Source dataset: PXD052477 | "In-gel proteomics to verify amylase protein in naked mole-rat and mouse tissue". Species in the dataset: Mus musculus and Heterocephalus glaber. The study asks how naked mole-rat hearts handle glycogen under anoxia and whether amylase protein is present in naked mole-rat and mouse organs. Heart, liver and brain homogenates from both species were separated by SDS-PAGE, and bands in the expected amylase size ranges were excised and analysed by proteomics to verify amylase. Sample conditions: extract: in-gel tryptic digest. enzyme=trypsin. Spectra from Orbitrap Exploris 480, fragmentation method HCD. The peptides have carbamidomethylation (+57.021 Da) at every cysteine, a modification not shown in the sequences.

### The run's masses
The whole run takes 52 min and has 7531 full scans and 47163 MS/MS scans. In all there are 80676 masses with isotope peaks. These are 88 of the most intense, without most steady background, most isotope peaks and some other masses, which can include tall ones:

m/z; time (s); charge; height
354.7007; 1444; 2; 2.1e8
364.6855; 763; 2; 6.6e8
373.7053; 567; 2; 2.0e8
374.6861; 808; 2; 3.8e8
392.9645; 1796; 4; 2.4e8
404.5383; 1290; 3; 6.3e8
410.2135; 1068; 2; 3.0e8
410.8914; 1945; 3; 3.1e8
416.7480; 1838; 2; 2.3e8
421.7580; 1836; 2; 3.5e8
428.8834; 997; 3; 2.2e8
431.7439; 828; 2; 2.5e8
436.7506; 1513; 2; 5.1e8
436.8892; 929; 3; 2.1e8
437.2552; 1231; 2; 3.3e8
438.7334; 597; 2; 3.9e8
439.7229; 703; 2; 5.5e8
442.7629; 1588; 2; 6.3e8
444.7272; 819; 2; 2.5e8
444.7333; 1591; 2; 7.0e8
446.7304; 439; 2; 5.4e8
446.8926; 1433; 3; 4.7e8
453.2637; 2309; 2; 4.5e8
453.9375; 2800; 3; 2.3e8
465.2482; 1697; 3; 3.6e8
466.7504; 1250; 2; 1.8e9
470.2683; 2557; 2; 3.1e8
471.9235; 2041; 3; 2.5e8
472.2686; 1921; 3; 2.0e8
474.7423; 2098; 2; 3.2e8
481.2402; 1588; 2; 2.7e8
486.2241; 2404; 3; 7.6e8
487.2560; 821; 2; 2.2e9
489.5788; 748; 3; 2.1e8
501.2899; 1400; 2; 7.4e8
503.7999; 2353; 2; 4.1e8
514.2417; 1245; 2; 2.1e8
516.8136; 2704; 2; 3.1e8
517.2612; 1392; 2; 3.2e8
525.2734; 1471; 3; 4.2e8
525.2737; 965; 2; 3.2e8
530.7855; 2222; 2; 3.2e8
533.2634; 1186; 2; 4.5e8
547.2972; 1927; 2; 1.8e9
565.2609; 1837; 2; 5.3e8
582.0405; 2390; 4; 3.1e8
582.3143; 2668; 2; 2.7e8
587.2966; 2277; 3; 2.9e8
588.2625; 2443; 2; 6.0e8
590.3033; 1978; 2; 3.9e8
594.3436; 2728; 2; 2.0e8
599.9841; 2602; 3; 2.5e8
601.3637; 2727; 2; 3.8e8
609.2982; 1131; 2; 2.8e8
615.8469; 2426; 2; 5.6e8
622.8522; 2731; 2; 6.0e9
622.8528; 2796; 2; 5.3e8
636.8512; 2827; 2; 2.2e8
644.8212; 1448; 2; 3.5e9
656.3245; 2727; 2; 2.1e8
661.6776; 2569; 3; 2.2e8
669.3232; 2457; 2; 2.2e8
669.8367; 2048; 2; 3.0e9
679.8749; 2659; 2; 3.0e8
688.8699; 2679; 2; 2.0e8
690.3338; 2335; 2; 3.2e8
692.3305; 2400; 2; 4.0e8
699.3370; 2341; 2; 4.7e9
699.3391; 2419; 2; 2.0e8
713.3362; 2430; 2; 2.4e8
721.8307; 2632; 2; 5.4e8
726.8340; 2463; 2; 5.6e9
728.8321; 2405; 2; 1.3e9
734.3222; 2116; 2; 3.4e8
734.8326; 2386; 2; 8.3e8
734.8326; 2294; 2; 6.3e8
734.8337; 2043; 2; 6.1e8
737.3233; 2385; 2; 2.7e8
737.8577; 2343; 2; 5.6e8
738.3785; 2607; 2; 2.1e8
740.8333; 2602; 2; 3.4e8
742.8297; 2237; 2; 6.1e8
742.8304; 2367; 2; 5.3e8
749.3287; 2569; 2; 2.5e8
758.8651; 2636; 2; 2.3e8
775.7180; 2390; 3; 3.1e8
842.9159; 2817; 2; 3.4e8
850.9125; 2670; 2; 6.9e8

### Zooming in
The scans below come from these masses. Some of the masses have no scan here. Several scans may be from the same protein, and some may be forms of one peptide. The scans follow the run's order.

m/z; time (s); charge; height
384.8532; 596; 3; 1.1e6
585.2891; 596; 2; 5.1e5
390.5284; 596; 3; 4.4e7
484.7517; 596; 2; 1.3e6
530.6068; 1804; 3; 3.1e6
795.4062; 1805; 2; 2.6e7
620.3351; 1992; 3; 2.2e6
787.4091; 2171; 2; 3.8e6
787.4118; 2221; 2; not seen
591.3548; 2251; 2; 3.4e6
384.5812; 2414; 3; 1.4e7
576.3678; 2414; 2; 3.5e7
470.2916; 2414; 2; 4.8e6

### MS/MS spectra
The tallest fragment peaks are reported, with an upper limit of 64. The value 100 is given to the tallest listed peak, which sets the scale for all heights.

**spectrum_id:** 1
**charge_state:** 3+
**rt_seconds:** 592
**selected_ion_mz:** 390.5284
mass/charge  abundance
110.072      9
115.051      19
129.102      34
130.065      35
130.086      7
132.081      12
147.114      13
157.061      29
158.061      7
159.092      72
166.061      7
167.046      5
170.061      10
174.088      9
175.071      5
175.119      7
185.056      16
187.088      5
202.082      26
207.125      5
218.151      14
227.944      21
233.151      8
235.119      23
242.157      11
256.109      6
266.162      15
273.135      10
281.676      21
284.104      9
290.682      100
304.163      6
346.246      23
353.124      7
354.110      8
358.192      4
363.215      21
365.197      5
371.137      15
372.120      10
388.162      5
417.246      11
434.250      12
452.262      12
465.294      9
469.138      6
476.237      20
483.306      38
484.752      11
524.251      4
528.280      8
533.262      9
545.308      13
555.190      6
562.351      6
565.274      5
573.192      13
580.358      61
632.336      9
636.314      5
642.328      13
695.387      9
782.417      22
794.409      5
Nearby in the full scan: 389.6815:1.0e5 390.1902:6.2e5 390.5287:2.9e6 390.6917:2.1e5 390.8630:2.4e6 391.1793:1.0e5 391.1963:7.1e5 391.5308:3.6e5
Ion assignments: y1 +K (147.114), y2 +A (218.151), y3 +K (346.246), y4 +H (483.306), y4++ (242.157), y5 +P (580.358), y5++ (290.682), y6 +D (695.387), y7 +S (782.417), y8++ +W (484.752), b2 +SN (202.082), b3 +W (388.162), y1-H2O (129.102), y1-NH3 (130.086), y4-H2O (465.294), y8-NH3++ (476.237), y9-NH3++ (533.262), b2-NH3 (185.056), b3-NH3 (371.137), b5-NH3 (573.192), a2 (174.088), internal-PH-CO (207.125), internal-PH (235.119), internal-HK (266.162), internal-PHK (363.215), internal-PHKA (434.250), immonium H (110.072), immonium W (159.092)
Matches: {"SNWSDPHKAK": 0.99}
From: L-xylulose reductase (DCXR, A0A0P6JBZ7, Heterocephalus glaber)

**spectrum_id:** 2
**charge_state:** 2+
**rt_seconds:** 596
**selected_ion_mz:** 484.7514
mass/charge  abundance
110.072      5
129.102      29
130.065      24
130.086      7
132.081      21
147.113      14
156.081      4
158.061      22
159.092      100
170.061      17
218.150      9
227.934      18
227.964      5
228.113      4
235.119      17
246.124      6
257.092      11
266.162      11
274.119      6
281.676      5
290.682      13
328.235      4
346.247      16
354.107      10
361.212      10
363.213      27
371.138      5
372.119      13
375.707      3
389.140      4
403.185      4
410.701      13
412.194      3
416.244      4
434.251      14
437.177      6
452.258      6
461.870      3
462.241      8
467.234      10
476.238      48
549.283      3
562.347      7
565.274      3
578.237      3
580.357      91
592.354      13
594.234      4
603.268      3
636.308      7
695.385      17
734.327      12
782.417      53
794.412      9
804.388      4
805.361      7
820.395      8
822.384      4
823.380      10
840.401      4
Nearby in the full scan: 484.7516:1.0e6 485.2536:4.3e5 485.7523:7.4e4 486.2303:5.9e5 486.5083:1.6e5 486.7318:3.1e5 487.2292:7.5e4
Relative to scan 1, this peptide measures about 201.08 Da lighter. The two peak together, so the shorter may have broken off the longer in the ion source. Shared peaks include scan 1's y1, y2, y3, y5, y5++, y6 and y7.
Ion assignments: y1 +K (147.113), y2 +A (218.150), y3 +K (346.247), y5 +PH (580.357), y5++ (290.682), y6 +D (695.385), y7 +S (782.417), b2 +WS (274.119), b7 (822.384), y1-H2O (129.102), y1-NH3 (130.086), y3-H2O (328.235), b3-H2O (371.138), b6-NH3 (734.327), b7-H2O (804.388), b7-NH3 (805.361), b7-NH3++ (403.185), a2 (246.124), precursor-NH3++ (476.238), internal-PH (235.119), internal-HK (266.162), internal-PHK (363.213), internal-PHKA (434.251), internal-SDPH (437.177), immonium H (110.072), immonium W (159.092)
Matches: {"WSDPHKAK": 0.99}
From: L-xylulose reductase (DCXR, A0A0P6JBZ7, Heterocephalus glaber)

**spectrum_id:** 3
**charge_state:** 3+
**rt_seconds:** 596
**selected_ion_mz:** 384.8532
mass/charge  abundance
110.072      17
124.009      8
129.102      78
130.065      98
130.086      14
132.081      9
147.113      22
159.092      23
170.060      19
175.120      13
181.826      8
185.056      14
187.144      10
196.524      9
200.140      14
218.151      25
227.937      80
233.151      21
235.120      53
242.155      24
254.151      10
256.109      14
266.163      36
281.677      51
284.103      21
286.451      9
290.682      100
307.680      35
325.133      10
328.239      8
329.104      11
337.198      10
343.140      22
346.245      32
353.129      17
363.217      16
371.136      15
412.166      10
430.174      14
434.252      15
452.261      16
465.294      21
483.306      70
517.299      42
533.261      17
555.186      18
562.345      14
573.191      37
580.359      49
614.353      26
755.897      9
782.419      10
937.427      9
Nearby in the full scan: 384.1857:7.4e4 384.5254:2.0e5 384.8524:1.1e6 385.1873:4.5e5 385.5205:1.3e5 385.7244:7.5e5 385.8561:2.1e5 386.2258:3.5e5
Against scan 1, the neutral mass is about 17.03 Da lighter. The peaks in common include scan 1's y1, y2, y3, y4, y4++, y5, y5++ and y7. Moved by the same mass: scan 1's b2 to 185.056, b3 to 371.136.
Ion assignments: y1 +K (147.113), y2 +A (218.151), y3 +K (346.245), y4 +H (483.306), y4++ (242.155), y5 +P (580.359), y5++ (290.682), y7 +SD (782.419), y9++ +N[Ammonia-loss]W (533.261), b2 +SN[Ammonia-loss] (185.056), b3 +W (371.136), b5 +SD (573.191), y1-H2O (129.102), y1-NH3 (130.086), y2-H2O (200.140), y4-H2O (465.294), b3-H2O (353.129), b5-H2O (555.186), a3 (343.140), internal-HKA (337.198), internal-PHK (363.217), internal-PHKA (434.252), immonium H (110.072), immonium W (159.092)
Matches: {"SN[Ammonia-loss]WSDPHKAK": 0.75, "none of these": 0.25}
From: L-xylulose reductase (DCXR, A0A0P6JBZ7, Heterocephalus glaber), if the peptide is right

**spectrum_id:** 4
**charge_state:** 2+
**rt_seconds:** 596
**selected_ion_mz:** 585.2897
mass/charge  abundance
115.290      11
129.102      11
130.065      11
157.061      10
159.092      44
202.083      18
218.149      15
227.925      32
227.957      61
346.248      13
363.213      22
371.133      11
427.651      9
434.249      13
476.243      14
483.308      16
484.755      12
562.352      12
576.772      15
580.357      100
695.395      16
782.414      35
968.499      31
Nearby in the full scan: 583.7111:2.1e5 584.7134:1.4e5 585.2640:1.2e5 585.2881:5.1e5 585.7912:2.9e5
Same neutral mass as scan 1, in a different charge state and at about the same time. Shared peaks include that scan's b2, y2, y3, y4, y5, y6, y7 and y8++.
Ion assignments: y2 +AK (218.149), y3 +K (346.248), y4 +H (483.308), y5 +P (580.357), y6 +D (695.395), y7 +S (782.414), y8 +W (968.499), y8++ (484.755), b2 +SN (202.083), y1-H2O (129.102), y8-NH3++ (476.243), b3-NH3 (371.133), precursor-NH3++ (576.772), internal-PHK (363.213), internal-PHKA (434.249), immonium W (159.092)
Matches: {"SNWSDPHKAK": 0.99}
From: L-xylulose reductase (DCXR, A0A0P6JBZ7, Heterocephalus glaber)

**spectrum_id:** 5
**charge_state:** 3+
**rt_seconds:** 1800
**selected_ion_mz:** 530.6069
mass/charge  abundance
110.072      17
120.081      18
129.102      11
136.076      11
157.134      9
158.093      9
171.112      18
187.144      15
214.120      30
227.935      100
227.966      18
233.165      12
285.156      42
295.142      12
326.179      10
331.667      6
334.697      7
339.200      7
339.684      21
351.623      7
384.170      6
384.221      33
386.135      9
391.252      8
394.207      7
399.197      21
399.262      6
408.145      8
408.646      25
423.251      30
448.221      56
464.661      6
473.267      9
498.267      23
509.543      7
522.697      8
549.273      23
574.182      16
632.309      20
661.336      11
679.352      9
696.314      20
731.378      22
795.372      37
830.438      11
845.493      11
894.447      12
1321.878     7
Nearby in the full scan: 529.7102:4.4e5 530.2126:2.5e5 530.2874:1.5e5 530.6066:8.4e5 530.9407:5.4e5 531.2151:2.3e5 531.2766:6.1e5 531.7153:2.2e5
Ion assignments: y4 (448.221), y5 +T (549.273), y6 +M[Oxidation] (696.314), y7 +V (795.372), y8 +V (894.447), b2 +VN (214.120), b3 +A (285.156), b4 +V (384.221), b5 +N (498.267), y1-H2O (129.102), y6-CH4SO (632.309), y7-CH4SO (731.378), b7-NH3 (679.352), internal-NAVN (399.197)
Matches: {"VNAVNPTVVM[Oxidation]TPM[Oxidation]GK": 0.99}
From: L-xylulose reductase (DCXR, A0A0P6JBZ7, Heterocephalus glaber)

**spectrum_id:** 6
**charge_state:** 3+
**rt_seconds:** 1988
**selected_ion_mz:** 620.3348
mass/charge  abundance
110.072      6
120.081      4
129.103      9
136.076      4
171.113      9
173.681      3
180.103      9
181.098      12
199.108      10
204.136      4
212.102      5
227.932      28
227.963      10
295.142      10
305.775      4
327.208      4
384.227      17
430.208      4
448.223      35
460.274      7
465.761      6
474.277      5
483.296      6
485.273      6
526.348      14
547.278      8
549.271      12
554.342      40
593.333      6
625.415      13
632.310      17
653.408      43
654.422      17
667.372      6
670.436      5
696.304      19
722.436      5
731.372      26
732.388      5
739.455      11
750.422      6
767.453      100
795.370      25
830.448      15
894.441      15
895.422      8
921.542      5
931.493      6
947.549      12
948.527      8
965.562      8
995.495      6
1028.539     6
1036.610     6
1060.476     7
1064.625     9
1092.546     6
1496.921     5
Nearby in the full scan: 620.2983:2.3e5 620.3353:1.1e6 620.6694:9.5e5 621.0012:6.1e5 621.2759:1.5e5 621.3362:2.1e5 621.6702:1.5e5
Compared with scan 5, this peptide measures about 269.18 Da heavier. The peaks in common include that scan's y4, y5, y6, y7 and y8. Moved by the same mass: that scan's b2 to 483.296 (b4 here), b3 to 554.342 (b5 here), b4 to 653.408 (b6 here), b5 to 767.453 (b7 here).
Ion assignments: y2 +GK (204.136), y4 +PM[Oxidation] (448.223), y5 +T (549.271), y6 +M[Oxidation] (696.304), y7 +V (795.370), y8 +V (894.441), y9 +T (995.495), y10 +P (1092.546), b4 (483.296), b5 +A (554.342), b6 +V (653.408), b6++ (327.208), b7 +N (767.453), b7++ (384.227), b9 +PT (965.562), b10 +V (1064.625), y1-H2O (129.103), y5-CH4SO (485.273), y6-CH4SO (632.310), y7-CH4SO (731.372), y8-CH4SO (830.448), y9-CH4SO (931.493), y10-CH4SO (1028.539), b7-NH3 (750.422), b9-H2O (947.549), b9-NH3 (948.527), b9-H2O++ (474.277), a5 (526.348), a6 (625.415), a7 (739.455), internal-AV (171.113), internal-PT-H2O (181.098), internal-PT (199.108), internal-NP (212.102)
Matches: {"IRVNAVNPTVVM[Oxidation]TPM[Oxidation]GK": 0.99}
From: L-xylulose reductase (DCXR, A0A0P6JBZ7, Heterocephalus glaber)

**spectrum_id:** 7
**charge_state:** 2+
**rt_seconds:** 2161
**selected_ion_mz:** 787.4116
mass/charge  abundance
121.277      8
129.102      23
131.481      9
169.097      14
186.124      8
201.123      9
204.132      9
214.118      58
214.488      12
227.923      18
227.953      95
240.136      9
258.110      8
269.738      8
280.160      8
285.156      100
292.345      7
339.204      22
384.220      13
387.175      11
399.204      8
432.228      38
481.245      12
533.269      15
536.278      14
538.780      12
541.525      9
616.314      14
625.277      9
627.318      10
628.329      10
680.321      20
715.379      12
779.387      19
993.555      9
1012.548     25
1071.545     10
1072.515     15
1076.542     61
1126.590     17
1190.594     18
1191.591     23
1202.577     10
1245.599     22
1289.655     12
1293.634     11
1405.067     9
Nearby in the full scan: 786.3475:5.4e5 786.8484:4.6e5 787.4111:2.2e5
Relative to scan 5, the neutral mass is about 15.99 Da lighter. Recurring here: scan 5's b2, b3 and b4. Shifted by that mass: scan 5's y4 to 432.228, y5 to 533.269, y6 to 680.321, y7 to 779.387.
Ion assignments: y2 +GK (204.132), y4 +PM (432.228), y5 +T (533.269), y6 +M[Oxidation] (680.321), y7 +V (779.387), y10 +PTV (1076.542), y10++ (538.780), y11 +N (1190.594), y12 +V (1289.655), b2 +VN (214.118), b3 +A (285.156), b4 +V (384.220), y1-H2O (129.102), y6-CH4SO (616.314), y7-CH4SO (715.379), y10-CH4SO (1012.548), y11-CH4SO (1126.590), b5-NH3 (481.245), a2 (186.124), internal-TV (201.123), y11 isotope (1191.591)
Matches: {"VNAVNPTVVM[Oxidation]TPMGK": 0.99}
From: L-xylulose reductase (DCXR, A0A0P6JBZ7, Heterocephalus glaber)

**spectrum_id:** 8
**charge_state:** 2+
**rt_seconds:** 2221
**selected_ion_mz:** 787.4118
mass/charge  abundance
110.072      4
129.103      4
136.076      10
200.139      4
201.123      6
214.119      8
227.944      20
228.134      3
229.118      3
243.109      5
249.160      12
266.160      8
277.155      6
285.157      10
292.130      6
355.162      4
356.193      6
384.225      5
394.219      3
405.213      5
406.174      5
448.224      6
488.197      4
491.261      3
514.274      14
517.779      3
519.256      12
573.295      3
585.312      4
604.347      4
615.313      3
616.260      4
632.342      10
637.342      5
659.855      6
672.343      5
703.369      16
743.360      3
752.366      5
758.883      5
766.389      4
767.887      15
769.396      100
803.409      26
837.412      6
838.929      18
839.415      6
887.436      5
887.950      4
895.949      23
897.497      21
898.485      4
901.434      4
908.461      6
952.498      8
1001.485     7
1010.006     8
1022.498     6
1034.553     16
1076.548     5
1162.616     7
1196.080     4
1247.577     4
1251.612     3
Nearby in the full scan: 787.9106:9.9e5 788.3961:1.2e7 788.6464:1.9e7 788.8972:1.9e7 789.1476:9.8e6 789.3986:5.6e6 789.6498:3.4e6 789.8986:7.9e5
Same precursor as scan 7. A modification may sit on another residue here, which would move the fragments between the two sites. Recurring here: scan 7's b2, b3, b4 and y10.
Ion assignments: y4 (448.224), y10 (1076.548), b2 +VN (214.119), b3 +A (285.157), b4 +V (384.225), y1-H2O (129.103), y13-NH3++ (672.343)
Matches: {"VNAVNPTVVMTPM[Oxidation]GK": 0.85, "none of these": 0.15}
From: L-xylulose reductase (DCXR, A0A0P6JBZ7, Heterocephalus glaber)
Further peaks fit a co-eluting peptide: IYQNIQDGSLDLNAAESGVQHKPSAPQGGR (4+), giving b2 (277.155), b3 (405.213), y5 (514.274), b4 (519.256), y6 (585.312), b5 (632.342), y8 (769.396), y9 (897.497), y10 (1034.553), y11 (1162.616)

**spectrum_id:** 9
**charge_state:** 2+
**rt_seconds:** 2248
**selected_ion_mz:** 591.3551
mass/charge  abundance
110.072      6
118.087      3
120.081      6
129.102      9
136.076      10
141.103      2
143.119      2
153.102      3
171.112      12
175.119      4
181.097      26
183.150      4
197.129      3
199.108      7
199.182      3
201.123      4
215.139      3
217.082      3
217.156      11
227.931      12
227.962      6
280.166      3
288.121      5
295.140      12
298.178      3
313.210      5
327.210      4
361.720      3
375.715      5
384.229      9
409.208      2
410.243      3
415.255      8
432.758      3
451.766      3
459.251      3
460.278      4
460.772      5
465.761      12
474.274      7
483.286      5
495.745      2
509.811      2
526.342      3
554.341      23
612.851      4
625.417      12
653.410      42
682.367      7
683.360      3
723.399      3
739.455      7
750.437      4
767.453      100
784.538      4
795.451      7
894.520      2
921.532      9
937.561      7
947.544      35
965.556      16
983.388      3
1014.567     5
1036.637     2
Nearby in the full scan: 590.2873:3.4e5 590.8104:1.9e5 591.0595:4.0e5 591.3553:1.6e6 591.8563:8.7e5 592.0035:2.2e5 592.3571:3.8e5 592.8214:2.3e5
Compared with scan 6, this peptide measures about 677.29 Da lighter. Recurring here: scan 6's b5, b6, b6++, b7, b7++ and b9. Moved by the same mass: that scan's y7 to 118.087 (y1 here), y8 to 217.156 (y2 here), y10 to 415.255 (y4 here).
Ion assignments: y1 +V (118.087), y2 +V (217.156), y4 +PT (415.255), b5 (554.341), b6 +V (653.410), b6++ (327.210), b7 +N (767.453), b7++ (384.229), b8++ +P (432.758), b9 +T (965.556), b9++ (483.286), y7-NH3 (682.367), y8-H2O (795.451), y9-H2O (894.520), b7-NH3 (750.437), b7-NH3++ (375.715), b9-H2O (947.544), b9-H2O++ (474.274), a6 (625.417), a7 (739.455), a9 (937.561), internal-AV-CO (143.119), internal-AV (171.112), internal-PT-H2O (181.097), internal-PT (199.108), internal-TV (201.123), internal-PTV-H2O (280.166), internal-PTV (298.178)
Matches: {"IRVNAVNPTVV": 0.99}
From: L-xylulose reductase (DCXR, A0A0P6JBZ7, Heterocephalus glaber)

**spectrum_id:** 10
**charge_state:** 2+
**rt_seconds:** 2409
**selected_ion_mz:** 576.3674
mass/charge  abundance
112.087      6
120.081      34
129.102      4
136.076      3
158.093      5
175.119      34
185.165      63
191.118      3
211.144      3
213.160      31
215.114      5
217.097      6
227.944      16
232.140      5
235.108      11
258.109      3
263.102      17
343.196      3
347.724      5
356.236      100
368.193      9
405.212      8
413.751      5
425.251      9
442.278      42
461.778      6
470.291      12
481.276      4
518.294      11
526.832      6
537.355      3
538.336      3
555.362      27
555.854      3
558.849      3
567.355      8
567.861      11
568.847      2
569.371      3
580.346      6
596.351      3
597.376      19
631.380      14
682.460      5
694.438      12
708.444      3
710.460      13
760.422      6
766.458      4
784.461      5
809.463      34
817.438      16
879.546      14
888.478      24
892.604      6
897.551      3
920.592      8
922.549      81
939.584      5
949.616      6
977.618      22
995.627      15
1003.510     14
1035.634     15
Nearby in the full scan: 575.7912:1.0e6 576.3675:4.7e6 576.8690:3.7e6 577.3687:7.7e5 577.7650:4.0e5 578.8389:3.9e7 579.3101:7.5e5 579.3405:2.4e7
Ion assignments: y1 +R (175.119), y2 +G (232.140), y4 +PL (442.278), y5 +I (555.362), y6++ +R (356.236), y7++ +D (413.751), y8 +L (939.584), y8++ (470.291), y9++ +I (526.832), b2 +VI (213.160), b5 +LDR (597.376), b6 +I (710.460), b8 +PL (920.592), b9 +G (977.618), y1-NH3 (158.093), y2-NH3 (215.114), y4-NH3 (425.251), y5-NH3 (538.336), y6-NH3 (694.438), y6-NH3++ (347.724), y7-NH3 (809.463), y8-NH3 (922.549), y8-NH3++ (461.778), y9-NH3 (1035.634), b5-NH3 (580.346), a2 (185.165), a6 (682.460), a8 (892.604), a9 (949.616), precursor-H2O++ (567.355), precursor-NH3++ (567.861), internal-IP (211.144), immonium R-NH3 (112.087)
Matches: {"VILDRIPLGR": 0.99}
From: L-xylulose reductase (DCXR, A0A0P6JBZ7, Heterocephalus glaber)

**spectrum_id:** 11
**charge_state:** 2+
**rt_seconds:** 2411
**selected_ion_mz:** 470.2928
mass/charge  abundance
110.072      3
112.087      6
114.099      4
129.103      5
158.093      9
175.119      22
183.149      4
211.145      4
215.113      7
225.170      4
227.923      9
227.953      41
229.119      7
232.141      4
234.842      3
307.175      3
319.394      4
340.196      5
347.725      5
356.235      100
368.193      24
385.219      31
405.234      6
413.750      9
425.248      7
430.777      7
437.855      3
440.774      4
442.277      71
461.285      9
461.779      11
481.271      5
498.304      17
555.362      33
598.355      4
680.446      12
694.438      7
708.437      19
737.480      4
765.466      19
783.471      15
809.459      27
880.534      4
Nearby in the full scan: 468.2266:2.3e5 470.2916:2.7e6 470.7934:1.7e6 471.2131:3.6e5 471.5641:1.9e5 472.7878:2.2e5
Against scan 10, this peptide measures about 212.15 Da lighter. The two peak together, so the shorter may have broken off the longer in the ion source. The peaks in common include scan 10's y1, y2, y4, y5, y6++ and y7++. Moved by the same mass: scan 10's b5 to 385.219 (b3 here), b6 to 498.304 (b4 here), b8 to 708.437 (b6 here), b9 to 765.466 (b7 here).
Ion assignments: y1 +R (175.119), y2 +G (232.141), y4 +PL (442.277), y5 +I (555.362), y6++ +R (356.235), y7++ +D (413.750), b2 +LD (229.119), b3 +R (385.219), b4 +I (498.304), b6 +PL (708.437), b7 +G (765.466), y1-NH3 (158.093), y2-NH3 (215.113), y4-NH3 (425.248), y6-NH3 (694.438), y6-NH3++ (347.725), y7-NH3 (809.459), y7-NH3++ (405.234), b3-NH3 (368.193), b4-NH3 (481.271), a6 (680.446), precursor-H2O++ (461.285), precursor-NH3++ (461.779), internal-IP-CO (183.149), internal-IP (211.145), immonium R-NH3 (112.087)
Matches: {"LDRIPLGR": 0.99}
From: L-xylulose reductase (DCXR, A0A0P6JBZ7, Heterocephalus glaber)

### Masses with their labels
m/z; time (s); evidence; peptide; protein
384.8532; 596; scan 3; SN[Ammonia-loss]WSDPHKAK (uncertain); DCXR, if the peptide is right
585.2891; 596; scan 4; SNWSDPHKAK; DCXR
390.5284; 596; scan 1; SNWSDPHKAK; DCXR
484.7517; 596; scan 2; WSDPHKAK; DCXR
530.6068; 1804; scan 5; VNAVNPTVVM[Oxidation]TPM[Oxidation]GK; DCXR
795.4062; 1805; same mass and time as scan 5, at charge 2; VNAVNPTVVM[Oxidation]TPM[Oxidation]GK; DCXR
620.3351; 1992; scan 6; IRVNAVNPTVVM[Oxidation]TPM[Oxidation]GK; DCXR
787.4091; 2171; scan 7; VNAVNPTVVM[Oxidation]TPMGK; DCXR
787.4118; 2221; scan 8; VNAVNPTVVMTPM[Oxidation]GK; DCXR
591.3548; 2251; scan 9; IRVNAVNPTVV; DCXR
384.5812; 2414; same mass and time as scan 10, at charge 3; VILDRIPLGR; DCXR
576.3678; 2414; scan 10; VILDRIPLGR; DCXR
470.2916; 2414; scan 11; LDRIPLGR; DCXR

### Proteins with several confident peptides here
- Scans 1, 2, 4, 5, 6, 7, 8, 9, 10 and 11: 7 peptides of L-xylulose reductase (DCXR, A0A0P6JBZ7, Heterocephalus glaber). These scans cover residues 172-208 of its 244 residues. Scan 3 may belong here too.